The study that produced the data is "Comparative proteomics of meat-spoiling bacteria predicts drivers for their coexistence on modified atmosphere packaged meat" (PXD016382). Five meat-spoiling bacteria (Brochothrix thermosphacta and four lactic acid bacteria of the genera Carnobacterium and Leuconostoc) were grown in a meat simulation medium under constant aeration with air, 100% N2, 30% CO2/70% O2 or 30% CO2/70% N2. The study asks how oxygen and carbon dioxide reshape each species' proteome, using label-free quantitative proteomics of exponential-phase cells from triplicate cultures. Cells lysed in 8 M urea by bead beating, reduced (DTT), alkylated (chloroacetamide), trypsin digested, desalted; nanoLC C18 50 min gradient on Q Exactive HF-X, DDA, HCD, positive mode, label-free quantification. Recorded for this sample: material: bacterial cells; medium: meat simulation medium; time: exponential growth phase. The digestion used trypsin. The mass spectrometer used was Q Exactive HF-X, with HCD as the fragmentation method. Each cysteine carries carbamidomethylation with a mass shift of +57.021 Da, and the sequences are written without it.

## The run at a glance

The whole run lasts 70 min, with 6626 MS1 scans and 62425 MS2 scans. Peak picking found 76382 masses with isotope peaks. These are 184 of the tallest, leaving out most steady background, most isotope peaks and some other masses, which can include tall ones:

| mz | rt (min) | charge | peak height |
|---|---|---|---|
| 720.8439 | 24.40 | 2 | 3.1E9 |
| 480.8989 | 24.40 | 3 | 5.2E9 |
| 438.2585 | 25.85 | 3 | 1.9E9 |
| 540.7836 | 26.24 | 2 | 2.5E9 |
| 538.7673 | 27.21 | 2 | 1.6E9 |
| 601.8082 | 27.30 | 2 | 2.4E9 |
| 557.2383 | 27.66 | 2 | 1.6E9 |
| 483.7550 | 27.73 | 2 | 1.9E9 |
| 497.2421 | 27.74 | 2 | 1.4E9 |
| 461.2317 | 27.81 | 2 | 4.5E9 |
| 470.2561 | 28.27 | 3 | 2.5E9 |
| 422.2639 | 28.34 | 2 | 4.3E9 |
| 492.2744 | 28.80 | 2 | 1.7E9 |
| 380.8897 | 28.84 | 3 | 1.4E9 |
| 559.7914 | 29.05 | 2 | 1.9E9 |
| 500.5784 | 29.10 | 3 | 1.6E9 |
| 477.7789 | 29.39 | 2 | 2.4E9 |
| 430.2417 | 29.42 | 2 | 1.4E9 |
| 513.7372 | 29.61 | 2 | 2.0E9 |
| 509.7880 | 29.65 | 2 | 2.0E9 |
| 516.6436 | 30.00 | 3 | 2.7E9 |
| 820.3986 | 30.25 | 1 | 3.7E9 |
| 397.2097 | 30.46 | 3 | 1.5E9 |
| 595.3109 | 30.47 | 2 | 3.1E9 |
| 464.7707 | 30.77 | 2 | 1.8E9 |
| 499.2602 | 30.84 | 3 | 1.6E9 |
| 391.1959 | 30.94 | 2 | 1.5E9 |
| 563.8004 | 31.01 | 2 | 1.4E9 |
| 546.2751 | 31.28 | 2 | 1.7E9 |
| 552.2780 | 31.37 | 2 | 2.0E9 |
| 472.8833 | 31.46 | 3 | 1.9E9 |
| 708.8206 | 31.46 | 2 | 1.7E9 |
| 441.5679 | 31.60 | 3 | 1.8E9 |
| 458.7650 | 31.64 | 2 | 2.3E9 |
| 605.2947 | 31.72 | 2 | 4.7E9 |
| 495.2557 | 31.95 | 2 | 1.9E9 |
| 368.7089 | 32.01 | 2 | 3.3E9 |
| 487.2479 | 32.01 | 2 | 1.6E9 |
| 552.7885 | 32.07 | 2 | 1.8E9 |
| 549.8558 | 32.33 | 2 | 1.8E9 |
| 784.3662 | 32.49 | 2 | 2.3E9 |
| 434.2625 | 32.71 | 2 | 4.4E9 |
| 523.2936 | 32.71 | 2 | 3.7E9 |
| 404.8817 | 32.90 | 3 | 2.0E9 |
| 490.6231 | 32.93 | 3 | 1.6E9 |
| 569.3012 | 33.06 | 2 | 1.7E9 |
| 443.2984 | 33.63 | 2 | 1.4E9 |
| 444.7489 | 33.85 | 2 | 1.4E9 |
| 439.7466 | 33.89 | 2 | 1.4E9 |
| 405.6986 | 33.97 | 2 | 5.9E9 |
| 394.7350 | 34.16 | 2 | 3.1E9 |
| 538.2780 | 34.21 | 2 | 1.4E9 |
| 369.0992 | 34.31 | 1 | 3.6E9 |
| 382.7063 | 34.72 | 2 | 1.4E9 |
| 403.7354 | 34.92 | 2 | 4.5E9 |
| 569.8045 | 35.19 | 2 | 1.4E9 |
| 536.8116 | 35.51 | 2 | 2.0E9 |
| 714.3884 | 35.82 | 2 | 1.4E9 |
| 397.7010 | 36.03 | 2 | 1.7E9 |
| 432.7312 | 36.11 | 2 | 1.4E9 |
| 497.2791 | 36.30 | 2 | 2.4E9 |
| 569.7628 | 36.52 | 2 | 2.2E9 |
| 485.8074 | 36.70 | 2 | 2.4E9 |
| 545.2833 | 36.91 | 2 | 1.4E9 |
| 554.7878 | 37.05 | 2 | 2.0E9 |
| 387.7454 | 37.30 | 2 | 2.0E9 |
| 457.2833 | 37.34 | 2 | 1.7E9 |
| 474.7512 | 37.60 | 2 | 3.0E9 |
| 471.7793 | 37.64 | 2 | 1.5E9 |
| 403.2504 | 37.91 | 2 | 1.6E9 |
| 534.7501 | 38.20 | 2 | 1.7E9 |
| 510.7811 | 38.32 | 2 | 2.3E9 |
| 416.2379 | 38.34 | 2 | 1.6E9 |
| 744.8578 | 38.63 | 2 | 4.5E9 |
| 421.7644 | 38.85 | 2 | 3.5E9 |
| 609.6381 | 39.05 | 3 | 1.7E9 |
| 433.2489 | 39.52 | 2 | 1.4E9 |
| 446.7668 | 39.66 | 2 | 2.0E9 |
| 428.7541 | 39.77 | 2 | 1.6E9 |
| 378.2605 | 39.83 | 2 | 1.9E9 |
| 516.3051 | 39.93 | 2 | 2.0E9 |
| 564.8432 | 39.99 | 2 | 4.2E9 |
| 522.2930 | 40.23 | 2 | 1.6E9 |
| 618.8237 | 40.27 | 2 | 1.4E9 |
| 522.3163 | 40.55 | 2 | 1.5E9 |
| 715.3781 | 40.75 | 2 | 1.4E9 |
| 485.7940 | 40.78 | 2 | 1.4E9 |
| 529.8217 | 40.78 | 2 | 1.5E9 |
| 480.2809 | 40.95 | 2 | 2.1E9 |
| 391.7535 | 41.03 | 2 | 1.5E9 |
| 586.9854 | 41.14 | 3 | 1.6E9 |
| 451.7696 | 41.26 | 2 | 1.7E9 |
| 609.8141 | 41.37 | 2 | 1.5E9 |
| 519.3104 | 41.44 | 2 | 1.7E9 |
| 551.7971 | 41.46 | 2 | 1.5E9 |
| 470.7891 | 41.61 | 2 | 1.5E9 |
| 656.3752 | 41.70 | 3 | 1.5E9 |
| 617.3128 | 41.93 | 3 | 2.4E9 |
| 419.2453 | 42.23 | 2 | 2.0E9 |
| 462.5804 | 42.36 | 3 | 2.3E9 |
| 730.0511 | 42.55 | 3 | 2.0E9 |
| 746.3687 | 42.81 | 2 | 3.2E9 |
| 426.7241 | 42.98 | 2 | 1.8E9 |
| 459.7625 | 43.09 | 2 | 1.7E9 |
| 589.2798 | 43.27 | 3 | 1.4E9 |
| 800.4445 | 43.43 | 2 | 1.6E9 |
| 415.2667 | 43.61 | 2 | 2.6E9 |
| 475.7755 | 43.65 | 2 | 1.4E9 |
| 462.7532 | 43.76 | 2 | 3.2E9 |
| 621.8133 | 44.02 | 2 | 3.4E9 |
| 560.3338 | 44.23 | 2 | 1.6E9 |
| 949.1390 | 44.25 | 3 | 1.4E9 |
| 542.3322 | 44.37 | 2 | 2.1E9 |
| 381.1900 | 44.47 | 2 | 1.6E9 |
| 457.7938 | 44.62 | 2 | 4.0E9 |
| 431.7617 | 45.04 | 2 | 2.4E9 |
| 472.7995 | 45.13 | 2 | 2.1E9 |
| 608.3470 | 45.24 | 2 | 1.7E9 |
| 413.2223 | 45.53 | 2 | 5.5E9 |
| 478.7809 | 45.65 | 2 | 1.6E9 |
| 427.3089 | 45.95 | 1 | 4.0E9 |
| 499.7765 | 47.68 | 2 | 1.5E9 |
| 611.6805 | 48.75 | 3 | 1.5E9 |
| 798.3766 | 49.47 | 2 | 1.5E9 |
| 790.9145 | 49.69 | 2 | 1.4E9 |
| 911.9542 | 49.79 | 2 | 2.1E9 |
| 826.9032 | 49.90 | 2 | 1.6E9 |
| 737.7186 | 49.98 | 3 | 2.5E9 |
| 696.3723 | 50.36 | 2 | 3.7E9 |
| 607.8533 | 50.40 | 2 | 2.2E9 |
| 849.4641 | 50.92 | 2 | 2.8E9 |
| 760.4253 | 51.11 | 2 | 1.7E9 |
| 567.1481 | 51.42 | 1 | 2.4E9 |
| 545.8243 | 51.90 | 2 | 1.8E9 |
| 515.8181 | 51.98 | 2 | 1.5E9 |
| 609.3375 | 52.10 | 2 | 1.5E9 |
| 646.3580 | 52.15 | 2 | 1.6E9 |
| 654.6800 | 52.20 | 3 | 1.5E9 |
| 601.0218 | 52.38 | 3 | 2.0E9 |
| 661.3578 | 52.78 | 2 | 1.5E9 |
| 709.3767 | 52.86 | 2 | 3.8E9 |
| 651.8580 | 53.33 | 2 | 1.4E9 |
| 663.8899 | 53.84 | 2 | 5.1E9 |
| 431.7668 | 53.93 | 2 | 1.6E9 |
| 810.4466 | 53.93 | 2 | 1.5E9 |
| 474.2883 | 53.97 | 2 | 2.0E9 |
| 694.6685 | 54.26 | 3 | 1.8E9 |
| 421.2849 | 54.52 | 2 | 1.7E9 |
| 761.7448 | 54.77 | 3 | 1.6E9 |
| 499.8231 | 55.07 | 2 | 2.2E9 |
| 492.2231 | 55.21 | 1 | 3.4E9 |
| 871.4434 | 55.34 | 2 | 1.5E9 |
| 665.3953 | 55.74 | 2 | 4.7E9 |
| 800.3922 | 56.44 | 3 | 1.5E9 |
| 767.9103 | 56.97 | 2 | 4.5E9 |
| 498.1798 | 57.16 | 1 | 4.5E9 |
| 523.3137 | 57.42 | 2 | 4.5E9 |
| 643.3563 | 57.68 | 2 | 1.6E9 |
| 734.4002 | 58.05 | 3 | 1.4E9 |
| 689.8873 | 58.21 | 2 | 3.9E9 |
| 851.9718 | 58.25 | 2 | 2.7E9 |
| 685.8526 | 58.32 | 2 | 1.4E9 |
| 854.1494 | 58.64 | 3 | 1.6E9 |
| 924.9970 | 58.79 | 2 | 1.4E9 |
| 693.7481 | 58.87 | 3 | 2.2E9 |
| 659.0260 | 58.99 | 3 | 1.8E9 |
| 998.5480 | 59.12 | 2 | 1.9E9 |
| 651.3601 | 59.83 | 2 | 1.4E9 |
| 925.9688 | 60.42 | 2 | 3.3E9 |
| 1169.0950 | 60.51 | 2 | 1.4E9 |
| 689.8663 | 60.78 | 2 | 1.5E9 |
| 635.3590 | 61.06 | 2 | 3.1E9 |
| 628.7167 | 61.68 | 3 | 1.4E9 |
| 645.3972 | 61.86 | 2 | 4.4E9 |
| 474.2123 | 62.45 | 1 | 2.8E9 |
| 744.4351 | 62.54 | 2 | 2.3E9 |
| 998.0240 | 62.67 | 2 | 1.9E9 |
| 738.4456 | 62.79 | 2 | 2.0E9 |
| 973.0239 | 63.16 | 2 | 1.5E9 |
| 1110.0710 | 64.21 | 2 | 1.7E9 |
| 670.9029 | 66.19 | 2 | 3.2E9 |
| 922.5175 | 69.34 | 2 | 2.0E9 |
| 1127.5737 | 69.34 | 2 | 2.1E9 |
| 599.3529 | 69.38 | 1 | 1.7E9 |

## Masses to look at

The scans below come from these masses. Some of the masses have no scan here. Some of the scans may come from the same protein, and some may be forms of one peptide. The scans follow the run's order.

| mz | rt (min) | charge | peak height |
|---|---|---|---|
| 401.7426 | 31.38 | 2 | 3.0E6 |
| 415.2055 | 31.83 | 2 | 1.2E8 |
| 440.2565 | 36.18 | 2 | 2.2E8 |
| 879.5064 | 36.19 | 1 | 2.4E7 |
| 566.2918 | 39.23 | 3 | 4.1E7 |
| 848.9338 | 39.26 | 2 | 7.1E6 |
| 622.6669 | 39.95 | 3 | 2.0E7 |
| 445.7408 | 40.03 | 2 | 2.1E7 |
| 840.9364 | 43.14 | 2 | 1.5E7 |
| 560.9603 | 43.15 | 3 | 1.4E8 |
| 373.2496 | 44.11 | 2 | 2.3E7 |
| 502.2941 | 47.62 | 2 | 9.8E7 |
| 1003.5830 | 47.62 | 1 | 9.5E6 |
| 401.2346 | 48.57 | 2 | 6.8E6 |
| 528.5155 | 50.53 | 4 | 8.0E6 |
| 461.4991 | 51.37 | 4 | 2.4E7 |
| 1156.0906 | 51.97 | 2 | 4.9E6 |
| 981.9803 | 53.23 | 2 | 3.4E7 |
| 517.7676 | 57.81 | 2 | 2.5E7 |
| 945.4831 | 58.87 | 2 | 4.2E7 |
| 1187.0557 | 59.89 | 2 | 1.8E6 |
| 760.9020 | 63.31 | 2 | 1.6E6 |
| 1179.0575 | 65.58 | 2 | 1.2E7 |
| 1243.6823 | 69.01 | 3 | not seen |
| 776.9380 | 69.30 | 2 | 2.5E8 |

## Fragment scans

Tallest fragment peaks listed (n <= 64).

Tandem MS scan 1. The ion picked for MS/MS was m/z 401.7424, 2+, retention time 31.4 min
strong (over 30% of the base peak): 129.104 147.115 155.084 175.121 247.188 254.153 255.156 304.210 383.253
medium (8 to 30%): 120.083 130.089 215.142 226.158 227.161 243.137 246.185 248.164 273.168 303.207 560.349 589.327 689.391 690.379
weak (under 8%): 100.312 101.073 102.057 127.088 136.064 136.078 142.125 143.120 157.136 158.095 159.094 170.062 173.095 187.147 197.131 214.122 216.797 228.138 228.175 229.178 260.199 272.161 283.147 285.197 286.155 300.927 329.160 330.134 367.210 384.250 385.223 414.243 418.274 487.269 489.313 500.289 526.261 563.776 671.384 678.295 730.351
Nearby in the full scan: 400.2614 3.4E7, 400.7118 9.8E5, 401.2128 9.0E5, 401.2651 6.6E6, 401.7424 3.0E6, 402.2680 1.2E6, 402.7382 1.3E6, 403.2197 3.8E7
Assignments:
- 102.06: Imm-E
- 129.10: y1-H2O
- 130.09: y1-NH3
- 147.12: y1
- 215.14: a2
- 243.14: b2
- 248.16: y2
- 272.16: y6-NH3²⁺
- 418.27: y4
- 489.31: y5
- 560.35: y6
- 671.38: y7-H2O
- 689.39: y7
Peptide matches:
  IEAAGLTK | favoured, 80%
  IEAQLTK | outside chance, 10%
Another sequence also explains some of the peaks.

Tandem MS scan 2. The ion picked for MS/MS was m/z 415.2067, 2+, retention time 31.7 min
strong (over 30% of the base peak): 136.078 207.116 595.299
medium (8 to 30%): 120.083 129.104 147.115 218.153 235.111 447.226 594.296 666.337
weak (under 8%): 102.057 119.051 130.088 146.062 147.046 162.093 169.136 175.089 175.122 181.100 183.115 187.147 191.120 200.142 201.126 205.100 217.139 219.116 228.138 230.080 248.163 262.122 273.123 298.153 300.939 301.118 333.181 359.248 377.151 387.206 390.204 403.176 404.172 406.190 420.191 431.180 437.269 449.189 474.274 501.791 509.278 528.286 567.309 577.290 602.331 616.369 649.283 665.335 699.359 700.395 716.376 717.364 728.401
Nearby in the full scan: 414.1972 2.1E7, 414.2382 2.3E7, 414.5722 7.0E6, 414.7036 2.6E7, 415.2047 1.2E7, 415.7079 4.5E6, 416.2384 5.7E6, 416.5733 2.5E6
Assignments:
- 120.08: Imm-F
- 129.10: y1-H2O
- 130.09: y1-NH3
- 136.08: Imm-Y
- 147.12: y1
- 191.12: int. AF-CO
- 200.14: y2-H2O
- 201.13: y2-NH3
- 205.10: int. FG
- 207.12: a2
- 218.15: y2
- 219.12: int. AF
- 230.08: int. GGD
- 235.11: b2
- 262.12: int. FGG
- 301.12: int. GGDA
- 333.18: y3
- 377.15: int. FGGD
- 390.20: y4
- 406.19: parent-NH3²⁺
- 447.23: y5
- 594.30: y6
- 595.30: y6 isotope
- 665.34: y7
- 666.34: y7 isotope
Peptide matches:
  YAFGGDAK selected as M+1 | secure, 99%

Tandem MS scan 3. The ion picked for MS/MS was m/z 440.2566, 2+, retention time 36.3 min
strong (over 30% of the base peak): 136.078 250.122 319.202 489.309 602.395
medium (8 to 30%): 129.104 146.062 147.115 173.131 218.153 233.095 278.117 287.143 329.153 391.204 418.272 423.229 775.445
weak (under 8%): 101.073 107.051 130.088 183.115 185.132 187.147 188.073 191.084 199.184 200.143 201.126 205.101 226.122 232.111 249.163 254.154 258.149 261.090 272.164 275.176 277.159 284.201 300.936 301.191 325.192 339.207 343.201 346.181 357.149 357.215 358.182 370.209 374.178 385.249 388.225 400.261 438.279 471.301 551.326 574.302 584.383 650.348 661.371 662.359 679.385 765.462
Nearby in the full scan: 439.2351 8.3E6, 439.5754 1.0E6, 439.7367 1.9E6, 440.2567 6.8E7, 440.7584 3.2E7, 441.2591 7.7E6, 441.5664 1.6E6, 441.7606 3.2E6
Assignments:
- 129.10: y1-H2O
- 130.09: y1-NH3
- 136.08: Imm-Y
- 147.12: y1
- 185.13: int. LA
- 200.14: y2-H2O
- 201.13: y2-NH3
- 218.15: y2
- 249.16: int. YL-CO
- 250.12: a2
- 254.15: int. AVT-H2O
- 261.09: b2-NH3
- 272.16: int. AVT
- 277.16: int. YL
- 278.12: b2
- 284.20: int. LAV
- 301.19: y3-H2O
- 319.20: y3
- 343.20: int. AVTA
- 374.18: b3-NH3
- 385.25: int. LAVT
- 391.20: b3
- 400.26: y4-H2O
- 418.27: y4
- 471.30: y5-H2O
- 489.31: y5
- 584.38: y6-H2O
- 602.40: y6
- 662.36: b6
- 765.46: y7
Peptide matches:
  NYLAVTAK | secure, 99%

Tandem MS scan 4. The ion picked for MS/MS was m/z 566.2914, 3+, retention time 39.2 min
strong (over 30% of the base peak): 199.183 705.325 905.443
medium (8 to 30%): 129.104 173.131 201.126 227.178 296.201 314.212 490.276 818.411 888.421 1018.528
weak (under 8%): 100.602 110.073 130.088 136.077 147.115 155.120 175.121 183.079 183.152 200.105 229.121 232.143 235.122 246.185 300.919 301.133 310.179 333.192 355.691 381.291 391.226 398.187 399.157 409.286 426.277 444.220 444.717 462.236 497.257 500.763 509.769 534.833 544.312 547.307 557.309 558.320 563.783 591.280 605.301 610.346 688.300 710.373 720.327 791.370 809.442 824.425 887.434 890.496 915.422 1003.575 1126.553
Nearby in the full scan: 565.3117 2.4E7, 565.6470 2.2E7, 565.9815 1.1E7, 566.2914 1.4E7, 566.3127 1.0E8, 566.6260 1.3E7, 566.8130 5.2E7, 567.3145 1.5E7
Assignments:
- 110.07: Imm-H
- 129.10: y1-H2O
- 130.09: y1-NH3
- 136.08: Imm-Y
- 147.12: y1
- 183.08: b2-NH3
- 200.11: b2
- 246.19: y2
- 355.69: b6²⁺
- 426.28: y4-CH4SO
- 444.72: y8²⁺
- 490.28: y4
- 547.31: b5
- 605.30: y5
- 710.37: b6
- 720.33: y6
- 791.37: y7
- 809.44: b7
- 824.43: y8-CH4SO
- 888.42: y8
Peptide matches:
  AQLPHYVPADDPM[+15.9949]VK | probable, 90%
Probably co-isolated: ILSINEETGR, charge 2, m/z 566.31; its peaks: y1 175.12, b2 227.18, y2 232.14, b3 314.21, y3 333.19, y4 462.24, y5 591.28, y6 705.33, y7 818.41, y8 905.44, y9 1018.53

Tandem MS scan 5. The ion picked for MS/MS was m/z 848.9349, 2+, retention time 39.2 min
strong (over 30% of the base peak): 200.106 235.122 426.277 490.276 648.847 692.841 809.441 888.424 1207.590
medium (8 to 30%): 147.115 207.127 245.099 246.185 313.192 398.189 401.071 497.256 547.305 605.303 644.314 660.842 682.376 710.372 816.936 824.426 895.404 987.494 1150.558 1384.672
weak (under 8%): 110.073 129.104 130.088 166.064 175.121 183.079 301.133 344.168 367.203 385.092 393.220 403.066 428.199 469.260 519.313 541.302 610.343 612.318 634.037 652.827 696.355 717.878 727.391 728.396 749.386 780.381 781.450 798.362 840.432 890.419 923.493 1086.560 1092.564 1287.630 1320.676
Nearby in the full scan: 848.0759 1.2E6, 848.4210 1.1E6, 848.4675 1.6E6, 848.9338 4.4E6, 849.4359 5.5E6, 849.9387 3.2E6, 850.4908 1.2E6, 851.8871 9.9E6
The same neutral mass as scan 4, at another charge and at about the same time. Recurring here: scan 4's b5, b6, b7, y1, y2, y4, y5 and y8.
Assignments:
- 110.07: Imm-H
- 129.10: y1-H2O
- 130.09: y1-NH3
- 147.12: y1
- 183.08: b2-NH3
- 200.11: b2
- 207.13: int. PH-CO
- 235.12: int. PH
- 245.10: int. PM[+15.9949]
- 246.19: y2
- 301.13: int. HY
- 313.19: b3
- 344.17: int. PM[+15.9949]V
- 393.22: y3
- 398.19: int. PHY
- 426.28: y4-CH4SO
- 490.28: y4
- 497.26: int. PHYV
- 519.31: a5
- 541.30: y5-CH4SO
- 547.31: b5
- 605.30: y5
- 612.32: y11-CH4SO²⁺
- 644.31: y11²⁺
- 652.83: b12²⁺
- 660.84: y12-CH4SO²⁺
- 682.38: a6
- 692.84: y12²⁺
- 710.37: b6
- 749.39: y13²⁺
- 781.45: a7
- 809.44: b7
- 816.94: parent-CH4SO²⁺
- 824.43: y8-CH4SO
- 888.42: y8
- 923.49: y9-CH4SO
- 987.49: y9
- 1086.56: y10-CH4SO
- 1092.56: b10
- 1150.56: y10
- 1207.59: b11
- 1287.63: y11
- 1320.68: y12-CH4SO
- 1384.67: y12
Peptide matches:
  AQLPHYVPADDPM[+15.9949]VK | secure, 99%

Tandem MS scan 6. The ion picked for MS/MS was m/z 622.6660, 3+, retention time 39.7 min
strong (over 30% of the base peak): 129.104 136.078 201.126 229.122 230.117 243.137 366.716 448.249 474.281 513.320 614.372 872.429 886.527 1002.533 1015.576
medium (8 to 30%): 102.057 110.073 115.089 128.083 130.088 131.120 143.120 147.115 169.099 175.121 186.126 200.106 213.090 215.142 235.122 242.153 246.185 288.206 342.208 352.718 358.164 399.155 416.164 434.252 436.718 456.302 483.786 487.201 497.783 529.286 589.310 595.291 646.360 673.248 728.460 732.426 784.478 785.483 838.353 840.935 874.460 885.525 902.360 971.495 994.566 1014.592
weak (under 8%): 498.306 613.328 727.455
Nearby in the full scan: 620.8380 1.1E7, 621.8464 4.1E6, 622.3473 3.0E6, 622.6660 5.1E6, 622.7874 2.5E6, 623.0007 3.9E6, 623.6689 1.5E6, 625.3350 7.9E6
Assignments:
- 110.07: Imm-H
- 129.10: y1-H2O
- 130.09: y1-NH3
- 136.08: Imm-Y
- 147.12: y1
- 169.10: b2-NH3
- 186.13: b2
- 246.19: y2
- 366.72: b7²⁺
- 399.16: int. PADD
- 436.72: y8²⁺
- 448.25: b8²⁺
- 474.28: y4
- 497.78: b9²⁺
- 498.31: b5
- 589.31: y5
- 732.43: b7
- 840.94: y15²⁺
- 872.43: y8
- 971.50: y9
- 994.57: b9
Peptide matches:
  GKAQLPHYVPADDPMVK | secure, 99%
Probably co-isolated: VEETGLTGPIAR, charge 2, m/z 621.85; its peaks: y1 175.12, b2 229.12, b3 358.16, y4 456.30, y5 513.32, y6 614.37, y7 727.46, y8 784.48, y9 885.53

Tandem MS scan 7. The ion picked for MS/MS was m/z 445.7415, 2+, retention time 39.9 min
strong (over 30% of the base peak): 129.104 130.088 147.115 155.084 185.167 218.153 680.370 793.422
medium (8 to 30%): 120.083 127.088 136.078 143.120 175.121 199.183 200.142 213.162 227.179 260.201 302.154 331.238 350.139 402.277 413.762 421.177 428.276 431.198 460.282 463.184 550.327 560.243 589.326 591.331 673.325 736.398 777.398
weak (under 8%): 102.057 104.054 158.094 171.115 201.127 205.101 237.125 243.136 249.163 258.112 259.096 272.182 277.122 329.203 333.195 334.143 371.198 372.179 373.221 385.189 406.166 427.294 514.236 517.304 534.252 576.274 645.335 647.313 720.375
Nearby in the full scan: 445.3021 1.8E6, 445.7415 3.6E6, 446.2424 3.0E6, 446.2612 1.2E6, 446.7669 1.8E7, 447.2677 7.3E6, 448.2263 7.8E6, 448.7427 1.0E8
Assignments:
- 102.06: Imm-E
- 120.08: Imm-F
- 127.09: a2
- 129.10: y1-H2O
- 130.09: y1-NH3
- 147.12: y1
- 155.08: b2
- 200.14: y2-H2O
- 201.13: y2-NH3
- 205.10: int. GF
- 218.15: y2
- 243.14: int. EL
- 259.10: int. EE
- 277.12: int. FE
- 302.15: b3
- 331.24: y3
- 334.14: int. GFE
- 372.18: int. EEL
- 406.17: int. FEE
- 431.20: b4
- 460.28: y4
- 560.24: b5
- 589.33: y5
- 645.34: a6
- 673.33: b6
- 736.40: y6
- 793.42: y7
Peptide matches:
  PGFEELAK | probable, 90%

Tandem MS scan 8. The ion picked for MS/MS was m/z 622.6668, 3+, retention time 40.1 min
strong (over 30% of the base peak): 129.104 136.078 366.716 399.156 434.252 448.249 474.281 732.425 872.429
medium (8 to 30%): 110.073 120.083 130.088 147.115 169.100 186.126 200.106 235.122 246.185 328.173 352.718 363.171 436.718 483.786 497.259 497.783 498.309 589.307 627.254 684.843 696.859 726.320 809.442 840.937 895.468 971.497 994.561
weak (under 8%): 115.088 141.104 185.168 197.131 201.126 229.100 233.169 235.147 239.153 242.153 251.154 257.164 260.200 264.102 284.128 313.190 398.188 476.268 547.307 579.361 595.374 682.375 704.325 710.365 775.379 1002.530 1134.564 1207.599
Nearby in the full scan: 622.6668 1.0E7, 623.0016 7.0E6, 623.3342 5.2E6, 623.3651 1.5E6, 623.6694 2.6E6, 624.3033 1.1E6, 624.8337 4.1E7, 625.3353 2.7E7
Same precursor as scan 6 and at about the same time. The peaks in common include scan 6's y1, y2, y4, y5, y8, y8²⁺, y9 and y15²⁺.
Assignments:
- 110.07: Imm-H
- 120.08: b3-H2O²⁺
- 129.10: y1-H2O
- 130.09: y1-NH3
- 136.08: Imm-Y
- 147.12: y1
- 169.10: b2-NH3
- 186.13: b2
- 197.13: int. VP
- 200.11: int. AQ
- 235.12: int. PH
- 239.15: b3-H2O
- 242.15: int. QL
- 246.19: y2
- 257.16: b3
- 284.13: int. PAD
- 313.19: int. AQL
- 328.17: int. PMV
- 366.72: b7²⁺
- 398.19: int. PHY
- 399.16: int. PADD
- 436.72: y8²⁺
- 448.25: b8²⁺
- 474.28: y4
- 476.27: int. QLPH
- 497.26: int. PHYV
- 497.78: b9²⁺
- 498.31: b5
- 589.31: y5
- 627.25: int. PADDPM
- 684.84: y12²⁺
- 696.86: b13²⁺
- 732.43: b7
- 775.38: y7
- 840.94: y15²⁺
- 872.43: y8
- 971.50: y9
- 994.56: b9
- 1134.56: y10
Peptide matches:
  GKAQLPHYVPADDPMVK | secure, 99%

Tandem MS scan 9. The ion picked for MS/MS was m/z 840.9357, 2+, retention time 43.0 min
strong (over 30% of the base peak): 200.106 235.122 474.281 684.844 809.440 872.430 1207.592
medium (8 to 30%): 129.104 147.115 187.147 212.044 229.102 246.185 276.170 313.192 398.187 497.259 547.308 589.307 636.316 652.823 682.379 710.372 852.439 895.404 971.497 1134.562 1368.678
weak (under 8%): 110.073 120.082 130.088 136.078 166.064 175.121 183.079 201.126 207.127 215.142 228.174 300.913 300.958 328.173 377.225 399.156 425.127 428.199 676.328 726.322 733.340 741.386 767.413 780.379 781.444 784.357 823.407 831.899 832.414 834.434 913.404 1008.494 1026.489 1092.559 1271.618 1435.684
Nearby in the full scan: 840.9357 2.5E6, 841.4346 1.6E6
Relative to scan 4, the neutral mass is about 16.00 Da lighter. Recurring here: that scan's b2, b5, b6, b7, y1 and y2. Moved by the same mass: that scan's y4 to 474.28, y5 to 589.31, y8 to 872.43.
Assignments:
- 110.07: Imm-H
- 129.10: y1-H2O
- 130.09: y1-NH3
- 136.08: Imm-Y
- 147.12: y1
- 183.08: b2-NH3
- 200.11: b2
- 207.13: int. PH-CO
- 228.17: y2-H2O
- 229.10: int. PM
- 235.12: int. PH
- 246.19: y2
- 313.19: b3
- 328.17: int. PMV
- 377.23: y3
- 398.19: int. PHY
- 399.16: int. PADD
- 474.28: y4
- 497.26: int. PHYV
- 547.31: b5
- 589.31: y5
- 636.32: y11²⁺
- 652.82: b12²⁺
- 676.33: y12-NH3²⁺
- 682.38: a6
- 684.84: y12²⁺
- 710.37: b6
- 741.39: y13²⁺
- 781.44: a7
- 809.44: b7
- 832.41: parent-NH3²⁺
- 872.43: y8
- 971.50: y9
- 1092.56: b10
- 1134.56: y10
- 1207.59: b11
- 1271.62: y11
- 1368.68: y12
- 1435.68: b13
Peptide matches:
  AQLPHYVPADDPMVK | secure, 99%

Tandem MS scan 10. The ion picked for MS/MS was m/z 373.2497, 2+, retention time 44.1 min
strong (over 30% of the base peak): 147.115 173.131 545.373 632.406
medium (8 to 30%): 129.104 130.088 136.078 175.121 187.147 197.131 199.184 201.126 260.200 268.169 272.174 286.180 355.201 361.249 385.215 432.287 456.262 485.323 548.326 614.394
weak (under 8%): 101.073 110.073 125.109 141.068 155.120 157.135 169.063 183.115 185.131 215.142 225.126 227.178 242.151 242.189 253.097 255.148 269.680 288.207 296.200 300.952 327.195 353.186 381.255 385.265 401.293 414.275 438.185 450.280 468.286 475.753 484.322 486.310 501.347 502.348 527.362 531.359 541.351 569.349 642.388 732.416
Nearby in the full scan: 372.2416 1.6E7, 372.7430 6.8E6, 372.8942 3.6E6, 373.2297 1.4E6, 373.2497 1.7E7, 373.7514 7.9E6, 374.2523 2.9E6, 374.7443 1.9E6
Assignments:
- 129.10: y1-H2O
- 130.09: y1-NH3
- 147.12: y1
- 157.14: int. LA-CO
- 173.13: a2
- 183.12: b2-H2O
- 185.13: int. LA
- 187.15: int. TL-CO
- 197.13: int. TL-H2O
- 201.13: b2
- 215.14: int. TL
- 242.19: y2-H2O
- 260.20: y2
- 268.17: int. LAT-H2O
- 286.18: int. LAT
- 296.20: b3-H2O
- 361.25: y3
- 414.28: y4-H2O
- 432.29: y4
- 468.29: b5-H2O
- 527.36: y5-H2O
- 545.37: y5
- 614.39: y6-H2O
- 632.41: y6
Peptide matches:
  LSLATLK | secure, 99%

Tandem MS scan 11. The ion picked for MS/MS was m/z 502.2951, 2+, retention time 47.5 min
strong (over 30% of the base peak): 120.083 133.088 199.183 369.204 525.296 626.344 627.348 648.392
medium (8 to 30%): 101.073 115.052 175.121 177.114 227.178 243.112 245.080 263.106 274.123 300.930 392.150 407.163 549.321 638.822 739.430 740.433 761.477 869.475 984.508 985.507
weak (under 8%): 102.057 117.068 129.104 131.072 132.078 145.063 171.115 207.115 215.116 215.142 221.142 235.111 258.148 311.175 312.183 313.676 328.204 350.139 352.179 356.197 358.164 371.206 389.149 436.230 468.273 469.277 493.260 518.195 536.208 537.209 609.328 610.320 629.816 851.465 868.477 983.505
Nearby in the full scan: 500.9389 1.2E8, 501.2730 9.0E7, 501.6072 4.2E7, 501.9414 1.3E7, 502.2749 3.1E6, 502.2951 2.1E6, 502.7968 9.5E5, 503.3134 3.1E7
Assignments:
- 101.07: Imm-Q
- 115.05: b2
- 120.08: Imm-F
- 175.12: y1
- 215.12: a3
- 243.11: b3
- 328.20: a4
- 356.20: b4
- 549.32: y4
- 648.39: y5
- 761.48: y6
Peptide matches:
  GGQIVLNFR | secure, 99%
Probably co-isolated: IIGSFDEITGVGHR, charge 3, m/z 500.94; its peaks: b2 227.18, y2 312.18, y3 369.20, y4 468.27, y5 525.30, y6 626.34, y7 739.43, y8 868.48, y9 983.51

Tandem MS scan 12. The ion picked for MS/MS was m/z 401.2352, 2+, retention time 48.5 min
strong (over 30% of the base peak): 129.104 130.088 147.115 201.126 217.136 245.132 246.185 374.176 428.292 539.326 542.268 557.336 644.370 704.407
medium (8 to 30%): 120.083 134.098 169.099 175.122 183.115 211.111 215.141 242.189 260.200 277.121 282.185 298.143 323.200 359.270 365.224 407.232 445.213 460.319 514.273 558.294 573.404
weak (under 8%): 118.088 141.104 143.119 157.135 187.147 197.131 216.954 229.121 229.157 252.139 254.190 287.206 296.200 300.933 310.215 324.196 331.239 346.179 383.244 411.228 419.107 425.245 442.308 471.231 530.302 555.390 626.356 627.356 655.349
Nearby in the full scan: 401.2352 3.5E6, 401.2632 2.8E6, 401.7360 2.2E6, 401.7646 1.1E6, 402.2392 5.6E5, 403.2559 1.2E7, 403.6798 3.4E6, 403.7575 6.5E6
Assignments:
- 120.08: Imm-F
- 129.10: y1-H2O
- 130.09: y1-NH3
- 141.10: int. PA-CO
- 147.12: y1
- 169.10: int. PA
- 217.14: a2
- 242.19: y2-H2O
- 245.13: b2
- 260.20: y2
- 277.12: int. FE
- 282.19: int. PAI
- 298.14: int. EPA
- 331.24: y3
- 346.18: a3
- 374.18: b3
- 411.23: int. EPAI
- 428.29: y4
- 445.21: int. FEPA
- 471.23: b4
- 514.27: a5
- 539.33: y5-H2O
- 542.27: b5
- 557.34: y5
- 627.36: a6
- 655.35: b6
- 704.41: y6
Peptide matches:
  PFEPAIK | secure, 99%

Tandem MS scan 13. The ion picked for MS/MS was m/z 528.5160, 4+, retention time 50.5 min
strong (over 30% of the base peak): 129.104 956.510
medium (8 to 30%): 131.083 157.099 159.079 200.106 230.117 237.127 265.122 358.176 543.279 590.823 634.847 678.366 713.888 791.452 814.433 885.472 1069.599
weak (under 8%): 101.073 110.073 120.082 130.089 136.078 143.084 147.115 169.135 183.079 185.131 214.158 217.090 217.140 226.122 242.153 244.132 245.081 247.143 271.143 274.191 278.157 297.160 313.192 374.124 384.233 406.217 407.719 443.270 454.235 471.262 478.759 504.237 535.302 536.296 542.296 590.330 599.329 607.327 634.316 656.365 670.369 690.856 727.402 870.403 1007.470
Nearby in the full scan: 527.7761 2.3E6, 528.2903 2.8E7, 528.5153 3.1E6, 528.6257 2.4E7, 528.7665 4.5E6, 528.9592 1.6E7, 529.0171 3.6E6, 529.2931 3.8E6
Assignments:
- 110.07: Imm-H
- 120.08: Imm-F
- 129.10: y1-H2O
- 130.09: y1-NH3
- 147.12: y1
- 217.14: a2
- 244.13: y2-H2O
- 358.18: y6-H2O²⁺
- 471.26: y4-H2O
- 504.24: y8²⁺
- 634.32: y10²⁺
- 690.86: y11²⁺
- 870.40: y7
- 1007.47: y8
Peptide matches:
  IMDEEILFLHHDENLDK | probable, 90%
Probably co-isolated: GVSAAQIAASAIHQMK, charge 3, m/z 528.29; its peaks: b2 157.10, y2 278.16, y3 406.22, y4 543.28, y5 656.37, y6 727.40, y7 814.43, y8 885.47, y9 956.51, y10 1069.60

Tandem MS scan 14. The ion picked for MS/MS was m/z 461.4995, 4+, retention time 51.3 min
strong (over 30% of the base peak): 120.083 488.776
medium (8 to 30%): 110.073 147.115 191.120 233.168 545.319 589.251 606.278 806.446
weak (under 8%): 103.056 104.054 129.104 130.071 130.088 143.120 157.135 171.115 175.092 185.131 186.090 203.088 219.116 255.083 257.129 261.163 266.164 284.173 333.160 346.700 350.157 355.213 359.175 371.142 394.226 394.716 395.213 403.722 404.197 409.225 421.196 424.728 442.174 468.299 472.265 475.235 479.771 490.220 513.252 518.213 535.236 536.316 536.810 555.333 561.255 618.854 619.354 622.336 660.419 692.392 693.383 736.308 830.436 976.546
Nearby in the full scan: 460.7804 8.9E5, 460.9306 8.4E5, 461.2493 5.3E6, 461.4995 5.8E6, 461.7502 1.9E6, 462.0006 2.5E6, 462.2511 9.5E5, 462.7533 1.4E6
Assignments: nothing assigned
Peptide matches: unidentified

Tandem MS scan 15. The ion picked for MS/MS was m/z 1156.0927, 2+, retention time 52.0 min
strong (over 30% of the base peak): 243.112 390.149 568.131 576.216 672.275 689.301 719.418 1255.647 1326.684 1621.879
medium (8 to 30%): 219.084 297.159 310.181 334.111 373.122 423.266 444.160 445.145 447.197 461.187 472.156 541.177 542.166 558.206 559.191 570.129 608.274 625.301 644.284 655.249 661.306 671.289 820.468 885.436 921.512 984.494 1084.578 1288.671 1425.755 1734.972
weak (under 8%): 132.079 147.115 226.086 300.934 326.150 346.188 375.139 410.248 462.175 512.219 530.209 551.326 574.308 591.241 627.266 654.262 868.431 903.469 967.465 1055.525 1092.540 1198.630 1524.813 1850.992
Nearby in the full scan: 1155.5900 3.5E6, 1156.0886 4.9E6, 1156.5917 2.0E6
Assignments:
- 147.12: y1
- 219.08: int. M[+15.9949]A
- 226.09: b2-NH3
- 243.11: b2
- 297.16: int. PAQ
- 310.18: y2
- 326.15: b3-CH4SO
- 334.11: int. M[+15.9949]AD
- 373.12: b3-NH3
- 390.15: b3
- 410.25: int. PAQL
- 423.27: y3
- 444.16: b4-NH3
- 447.20: int. M[+15.9949]ADL
- 461.19: b4
- 512.22: b5-CH4SO
- 551.33: y4
- 558.21: b5-H2O
- 559.19: b5-NH3
- 576.22: b5
- 625.30: b6-CH4SO
- 661.31: a6
- 671.29: b6-H2O
- 672.28: b6-NH3
- 689.30: b6
- 719.42: y6
- 820.47: y7
- 921.51: y8
- 967.47: b9-NH3
- 984.49: b9
- 1055.53: b10
- 1084.58: y9
- 1198.63: y10
- 1255.65: y11
- 1326.68: y12
- 1425.76: y13
- 1524.81: y14
- 1621.88: y15
- 1734.97: y16
Peptide matches:
  NQM[+15.9949]ADLPVVAGNYTTPAQLYK selected as M+1 | secure, 99%

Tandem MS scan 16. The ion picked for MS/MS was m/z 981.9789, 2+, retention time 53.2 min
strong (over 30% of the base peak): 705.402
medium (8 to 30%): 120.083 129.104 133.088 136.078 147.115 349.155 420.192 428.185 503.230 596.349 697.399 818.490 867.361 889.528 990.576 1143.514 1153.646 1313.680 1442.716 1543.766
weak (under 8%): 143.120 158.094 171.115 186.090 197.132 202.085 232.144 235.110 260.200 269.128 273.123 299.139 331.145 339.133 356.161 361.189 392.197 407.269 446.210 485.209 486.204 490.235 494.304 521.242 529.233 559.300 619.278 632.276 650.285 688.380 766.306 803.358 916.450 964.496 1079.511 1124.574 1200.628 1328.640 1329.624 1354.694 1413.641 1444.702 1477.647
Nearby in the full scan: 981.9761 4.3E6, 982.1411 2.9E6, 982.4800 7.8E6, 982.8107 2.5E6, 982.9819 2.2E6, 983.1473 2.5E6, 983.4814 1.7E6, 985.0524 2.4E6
Assignments:
- 120.08: Imm-F
- 129.10: y1-H2O
- 136.08: Imm-Y
- 147.12: y1
- 158.09: int. NA-CO
- 186.09: int. NA
- 202.09: int. SN
- 235.11: b2
- 260.20: y2
- 273.12: int. SNA
- 299.14: int. PNS
- 331.15: b3-H2O
- 349.16: b3
- 392.20: a4
- 407.27: y3
- 420.19: b4
- 446.21: int. PNSF
- 494.30: y4
- 503.23: b5-H2O
- 521.24: b5
- 632.28: b6-H2O
- 650.29: b6
- 688.38: y6-NH3
- 705.40: y6
- 818.49: y7
- 889.53: y8
- 990.58: y9
- 1153.65: y10
- 1313.68: y11
- 1442.72: y12
- 1543.77: y13
Peptide matches:
  FSNATECYTALPNSFIK | secure, 99%

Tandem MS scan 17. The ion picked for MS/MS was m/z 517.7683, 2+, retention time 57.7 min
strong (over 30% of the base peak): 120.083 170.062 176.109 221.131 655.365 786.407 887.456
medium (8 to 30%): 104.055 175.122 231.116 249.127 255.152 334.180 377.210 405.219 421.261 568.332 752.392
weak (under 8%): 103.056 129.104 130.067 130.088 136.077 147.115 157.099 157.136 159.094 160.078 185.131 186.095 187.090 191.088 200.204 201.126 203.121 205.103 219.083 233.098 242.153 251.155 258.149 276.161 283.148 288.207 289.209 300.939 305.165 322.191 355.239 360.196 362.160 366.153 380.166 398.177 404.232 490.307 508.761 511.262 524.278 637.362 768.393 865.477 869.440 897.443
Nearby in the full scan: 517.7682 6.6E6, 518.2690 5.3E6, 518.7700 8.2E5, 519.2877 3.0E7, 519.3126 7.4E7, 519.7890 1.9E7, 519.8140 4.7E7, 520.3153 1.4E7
Assignments:
- 104.06: Imm-M
- 120.08: Imm-F
- 175.12: y1
- 191.09: int. MS-CO
- 205.10: int. TM-CO
- 219.08: int. MS
- 221.13: a2
- 231.12: b2-H2O
- 233.10: int. TM
- 249.13: b2
- 305.17: y2-NH3
- 322.19: y2
- 334.18: int. SFV
- 362.16: b3-H2O
- 366.15: int. MSF
- 380.17: b3
- 404.23: y3-NH3
- 421.26: y3
- 508.76: parent-H2O²⁺
- 568.33: y4
- 655.37: y5
- 768.39: y6-H2O
- 786.41: y6
- 869.44: y7-H2O
- 887.46: y7
Peptide matches:
  FTMSFVFR | secure, 99%

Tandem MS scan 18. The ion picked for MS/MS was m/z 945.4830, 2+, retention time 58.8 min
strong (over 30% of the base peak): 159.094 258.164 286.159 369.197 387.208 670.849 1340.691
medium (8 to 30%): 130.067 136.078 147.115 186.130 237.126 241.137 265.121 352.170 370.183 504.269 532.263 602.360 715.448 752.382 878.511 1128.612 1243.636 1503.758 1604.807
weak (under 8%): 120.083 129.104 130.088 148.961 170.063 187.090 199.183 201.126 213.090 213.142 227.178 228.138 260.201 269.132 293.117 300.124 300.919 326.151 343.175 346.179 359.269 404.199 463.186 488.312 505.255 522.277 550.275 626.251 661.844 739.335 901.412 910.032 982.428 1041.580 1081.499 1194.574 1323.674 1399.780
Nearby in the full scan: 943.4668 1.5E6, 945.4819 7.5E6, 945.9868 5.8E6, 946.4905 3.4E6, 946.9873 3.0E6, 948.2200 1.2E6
Assignments:
- 129.10: y1-H2O
- 130.09: y1-NH3
- 136.08: Imm-Y
- 147.12: y1
- 159.09: Imm-W
- 201.13: int. VT
- 213.09: int. PD
- 228.14: int. IN
- 237.13: int. TY-CO
- 258.16: a2
- 260.20: y2
- 265.12: int. TY
- 286.16: b2
- 300.12: int. PDS
- 359.27: y3
- 369.20: b3-H2O
- 387.21: b3
- 463.19: int. YPDS
- 488.31: y4
- 522.28: a4
- 532.26: b4-H2O
- 550.28: b4
- 602.36: y5
- 626.25: int. PDSYY
- 661.84: y11-H2O²⁺
- 670.85: y11²⁺
- 715.45: y6
- 739.34: int. PDSYYI
- 752.38: y12²⁺
- 878.51: y7
- 1041.58: y8
- 1128.61: y9
- 1243.64: y10
- 1323.67: y11-NH3
- 1340.69: y11
- 1503.76: y12
- 1604.81: y13
Peptide matches:
  WVTYPDSYYINEVLK | secure, 99%

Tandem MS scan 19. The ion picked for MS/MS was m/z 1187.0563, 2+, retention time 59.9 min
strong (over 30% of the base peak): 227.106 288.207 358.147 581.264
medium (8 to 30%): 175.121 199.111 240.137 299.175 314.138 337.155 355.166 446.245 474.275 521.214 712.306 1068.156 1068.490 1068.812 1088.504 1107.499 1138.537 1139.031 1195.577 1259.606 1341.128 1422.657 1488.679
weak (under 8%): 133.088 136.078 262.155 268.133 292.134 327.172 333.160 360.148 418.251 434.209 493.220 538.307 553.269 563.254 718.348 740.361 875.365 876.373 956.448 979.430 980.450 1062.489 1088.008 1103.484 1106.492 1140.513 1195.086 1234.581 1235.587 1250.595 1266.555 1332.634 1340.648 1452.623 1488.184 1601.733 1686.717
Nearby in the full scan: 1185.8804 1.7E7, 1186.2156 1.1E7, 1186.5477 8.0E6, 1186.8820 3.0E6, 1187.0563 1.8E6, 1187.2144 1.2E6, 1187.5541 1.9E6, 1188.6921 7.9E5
Assignments:
- 136.08: Imm-Y
- 175.12: y1
- 262.16: y2
- 299.18: b3
- 418.25: a4
- 446.25: b4
- 538.31: y4
- 740.36: y6
- 956.45: y8
- 1103.48: y9
- 1266.56: y10
- 1452.62: y12
- 1686.72: y14
Peptide matches:
  IANFLQSFDAYM[+15.9949]SESDYISR | probable, 90%

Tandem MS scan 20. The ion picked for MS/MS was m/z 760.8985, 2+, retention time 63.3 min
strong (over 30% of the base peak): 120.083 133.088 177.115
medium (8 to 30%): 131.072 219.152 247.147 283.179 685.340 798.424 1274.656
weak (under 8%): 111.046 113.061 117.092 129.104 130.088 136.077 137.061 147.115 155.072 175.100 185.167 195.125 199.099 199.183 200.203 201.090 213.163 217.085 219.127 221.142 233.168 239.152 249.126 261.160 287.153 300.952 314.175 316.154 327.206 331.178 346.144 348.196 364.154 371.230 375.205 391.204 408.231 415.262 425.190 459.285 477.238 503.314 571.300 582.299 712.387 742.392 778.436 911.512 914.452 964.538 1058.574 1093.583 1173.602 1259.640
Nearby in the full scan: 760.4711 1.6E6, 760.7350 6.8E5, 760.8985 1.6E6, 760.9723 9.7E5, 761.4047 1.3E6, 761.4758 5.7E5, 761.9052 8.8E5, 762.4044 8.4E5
Assignments:
- 120.08: Imm-F
- 129.10: y1-H2O
- 130.09: y1-NH3
- 136.08: Imm-Y
- 147.12: y1
- 219.15: a2
- 247.15: b2
- 261.16: y2
- 346.14: int. FTD-H2O
- 348.20: b3
- 364.15: int. FTD
- 391.20: y3-NH3
- 408.23: y3
- 425.19: int. NYF
- 477.24: int. TDFI
- 571.30: y4
- 685.34: y5
- 798.42: y6
- 911.51: y7
- 1058.57: y8
- 1173.60: y9
- 1274.66: y10
Peptide matches:
  VFTDFIINYFNK | probable, 90%

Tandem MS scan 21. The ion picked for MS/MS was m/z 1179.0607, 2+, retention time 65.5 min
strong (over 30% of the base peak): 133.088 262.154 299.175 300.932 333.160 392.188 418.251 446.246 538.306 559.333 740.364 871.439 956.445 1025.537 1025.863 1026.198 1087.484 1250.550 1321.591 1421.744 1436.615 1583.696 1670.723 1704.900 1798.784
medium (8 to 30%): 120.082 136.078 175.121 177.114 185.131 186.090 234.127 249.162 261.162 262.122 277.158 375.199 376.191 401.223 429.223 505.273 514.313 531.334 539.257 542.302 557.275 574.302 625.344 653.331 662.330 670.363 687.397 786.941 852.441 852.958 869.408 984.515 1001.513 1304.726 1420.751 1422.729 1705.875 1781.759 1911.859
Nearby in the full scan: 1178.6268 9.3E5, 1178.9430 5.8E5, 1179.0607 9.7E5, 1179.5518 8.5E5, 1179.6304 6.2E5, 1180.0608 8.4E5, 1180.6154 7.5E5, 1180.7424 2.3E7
Compared with scan 19, the neutral mass is about 15.99 Da lighter. Recurring here: scan 19's b3, b4, y1, y2, y4, y6 and y8. Shifted by that mass: that scan's y9 to 1087.48, y10 to 1250.55, y12 to 1436.62, y14 to 1670.72.
Assignments:
- 120.08: Imm-F
- 136.08: Imm-Y
- 175.12: y1
- 185.13: b2
- 186.09: int. AN
- 234.13: int. NF-CO
- 249.16: int. YI-CO
- 261.16: int. FL
- 262.12: int. NF
- 262.15: y2
- 277.16: int. YI
- 299.18: b3
- 333.16: int. ANF
- 392.19: int. DYI
- 418.25: a4
- 429.22: b4-NH3
- 446.25: b4
- 531.33: a5
- 538.31: y4
- 542.30: b5-NH3
- 559.33: b5
- 653.33: y5
- 670.36: b6-NH3
- 687.40: b6
- 740.36: y6
- 869.41: y7
- 956.45: y8
- 1087.48: y9
- 1250.55: y10
- 1321.59: y11
- 1436.62: y12
- 1583.70: y13
- 1670.72: y14
- 1781.76: y15-NH3
- 1798.78: y15
- 1911.86: y16
Peptide matches:
  IANFLQSFDAYMSESDYISR | secure, 99%

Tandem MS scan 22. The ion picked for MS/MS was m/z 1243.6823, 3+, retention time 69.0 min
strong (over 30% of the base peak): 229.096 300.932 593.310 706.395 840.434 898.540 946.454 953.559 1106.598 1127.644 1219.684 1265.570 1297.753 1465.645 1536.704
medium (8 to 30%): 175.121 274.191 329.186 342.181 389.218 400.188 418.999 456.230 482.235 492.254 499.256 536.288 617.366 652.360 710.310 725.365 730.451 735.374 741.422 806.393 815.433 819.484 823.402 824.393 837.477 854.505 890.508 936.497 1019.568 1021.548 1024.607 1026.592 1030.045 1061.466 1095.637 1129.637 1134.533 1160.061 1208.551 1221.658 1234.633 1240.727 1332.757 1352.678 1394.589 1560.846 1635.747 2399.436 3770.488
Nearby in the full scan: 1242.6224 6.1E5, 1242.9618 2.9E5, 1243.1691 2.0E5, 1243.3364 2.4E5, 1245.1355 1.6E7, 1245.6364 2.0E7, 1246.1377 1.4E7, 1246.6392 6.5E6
Assignments:
- 329.19: b3
- 492.25: b4
- 617.37: y5
- 730.45: y6
- 735.37: b6-NH3
- 898.54: y8
- 1026.59: y9
- 1127.64: y10
- 1221.66: parent-CH4SO³⁺
- 1240.73: y11
- 1297.75: y12
Peptide matches:
  TLNYFLQLADTM[+15.9949]NYTQAAQLLGITQPALTQQIK selected as M+2 | favoured, 75%
  TLNYFLQLADTM[+15.9949]N[+0.9840]YTQAAQLLGITQPALTQQIK selected as M+1 | outside chance, 5%
  anything else | outside chance, 20%
The extra dalton could be deamidation or an isotope peak.

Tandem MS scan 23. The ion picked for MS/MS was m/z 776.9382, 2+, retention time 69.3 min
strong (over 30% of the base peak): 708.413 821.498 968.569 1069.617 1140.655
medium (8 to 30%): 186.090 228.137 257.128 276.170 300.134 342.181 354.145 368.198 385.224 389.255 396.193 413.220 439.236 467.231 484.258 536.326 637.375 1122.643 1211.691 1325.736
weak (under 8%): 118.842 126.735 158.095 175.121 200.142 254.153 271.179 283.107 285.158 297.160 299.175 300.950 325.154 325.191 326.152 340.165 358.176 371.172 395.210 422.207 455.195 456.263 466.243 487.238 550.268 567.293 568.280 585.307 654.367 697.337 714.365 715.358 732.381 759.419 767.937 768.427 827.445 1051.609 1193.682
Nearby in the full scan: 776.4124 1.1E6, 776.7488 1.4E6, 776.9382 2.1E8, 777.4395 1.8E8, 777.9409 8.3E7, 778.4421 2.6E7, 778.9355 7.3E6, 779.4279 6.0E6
Assignments:
- 158.10: y1-NH3
- 175.12: y1
- 186.09: int. NA
- 200.14: a3
- 228.14: b3
- 257.13: int. NAA
- 276.17: y2
- 285.16: int. GIN
- 299.18: int. INA
- 325.15: b4-NH3
- 342.18: b4
- 358.18: int. NAAT
- 385.22: a5
- 389.26: y3
- 395.21: b5-H2O
- 396.19: b5-NH3
- 413.22: b5
- 456.26: a6
- 466.24: b6-H2O
- 467.23: b6-NH3
- 484.26: b6
- 536.33: y4
- 567.29: b7-H2O
- 568.28: b7-NH3
- 585.31: b7
- 637.38: y5
- 654.37: y12-H2O²⁺
- 708.41: y6
- 714.37: b8-H2O
- 732.38: b8
- 767.94: parent-H2O²⁺
- 768.43: parent-NH3²⁺
- 821.50: y7
- 827.45: b9-H2O
- 968.57: y8
- 1051.61: y9-H2O
- 1069.62: y9
- 1122.64: y10-H2O
- 1140.66: y10
- 1193.68: y11-H2O
- 1211.69: y11
- 1325.74: y12
Peptide matches:
  GGINAATFLATFLTR | secure, 99%

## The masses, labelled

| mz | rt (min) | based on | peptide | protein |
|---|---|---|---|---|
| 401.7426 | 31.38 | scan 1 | IEAAGLTK (uncertain) | allD, if the peptide is right |
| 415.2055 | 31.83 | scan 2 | YAFGGDAK selected as M+1 | pepV |
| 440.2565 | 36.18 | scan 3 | NYLAVTAK | pepV |
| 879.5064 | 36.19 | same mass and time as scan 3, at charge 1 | NYLAVTAK | pepV |
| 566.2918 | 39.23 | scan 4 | AQLPHYVPADDPM[+15.9949]VK | pepV |
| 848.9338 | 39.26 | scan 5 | AQLPHYVPADDPM[+15.9949]VK | pepV |
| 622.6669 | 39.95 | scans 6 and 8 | GKAQLPHYVPADDPMVK | pepV |
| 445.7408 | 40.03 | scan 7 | PGFEELAK | - |
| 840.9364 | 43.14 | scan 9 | AQLPHYVPADDPMVK | pepV |
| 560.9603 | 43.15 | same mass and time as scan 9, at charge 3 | AQLPHYVPADDPMVK | pepV |
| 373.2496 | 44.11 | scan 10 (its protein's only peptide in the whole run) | LSLATLK | Helix-turn-helix domain-containing protein (A0AAW9K896) (rests on one peptide) |
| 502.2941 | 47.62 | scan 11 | GGQIVLNFR | pepV |
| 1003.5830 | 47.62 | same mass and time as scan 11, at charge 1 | GGQIVLNFR | pepV |
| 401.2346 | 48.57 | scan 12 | PFEPAIK | LysR family transcriptional regulator (A0AAW9JY99) |
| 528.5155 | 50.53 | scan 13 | IMDEEILFLHHDENLDK | LysR family transcriptional regulator (A0AAW9JY99) |
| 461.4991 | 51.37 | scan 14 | unknown | - |
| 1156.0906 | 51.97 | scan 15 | NQM[+15.9949]ADLPVVAGNYTTPAQLYK selected as M+1 | LysR family transcriptional regulator (A0AAW9JY99) |
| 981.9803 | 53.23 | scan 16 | FSNATECYTALPNSFIK | LysR family transcriptional regulator (A0AAW9JY99) |
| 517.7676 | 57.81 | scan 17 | FTMSFVFR | LysR family transcriptional regulator (A0AAW9JY99) |
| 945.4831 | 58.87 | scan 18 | WVTYPDSYYINEVLK | LysR family transcriptional regulator (A0AAW9JY99) |
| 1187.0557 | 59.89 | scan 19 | IANFLQSFDAYM[+15.9949]SESDYISR | LysR family transcriptional regulator (A0AAW9JY99) |
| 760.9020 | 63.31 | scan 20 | VFTDFIINYFNK | LysR family transcriptional regulator (A0AAW9JY99) |
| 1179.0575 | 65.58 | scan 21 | IANFLQSFDAYMSESDYISR | LysR family transcriptional regulator (A0AAW9JY99) |
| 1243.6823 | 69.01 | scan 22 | TLNYFLQLADTM[+15.9949]NYTQAAQLLGITQPALTQQIK selected as M+2 (uncertain) | LysR family transcriptional regulator (A0AAW9JY99) |
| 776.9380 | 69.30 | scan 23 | GGINAATFLATFLTR | pepV |

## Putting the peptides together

- Scans 2, 3, 4, 5, 6, 8, 9, 11 and 23: 6 peptides of Dipeptidase PepV (pepV, A0AAW9K5N3). These scans cover residues 274-304, 341-349 and 377-393 of its 466 residues.
- Scans 12, 13, 15, 16, 17, 18, 19, 20, 21 and 22: 9 peptides of LysR family transcriptional regulator (RAK27_17925, A0AAW9JY99). These scans cover residues 13-45, 113-124, 172-188, 202-216, 221-258, 270-284 and 293-312 of its 315 residues.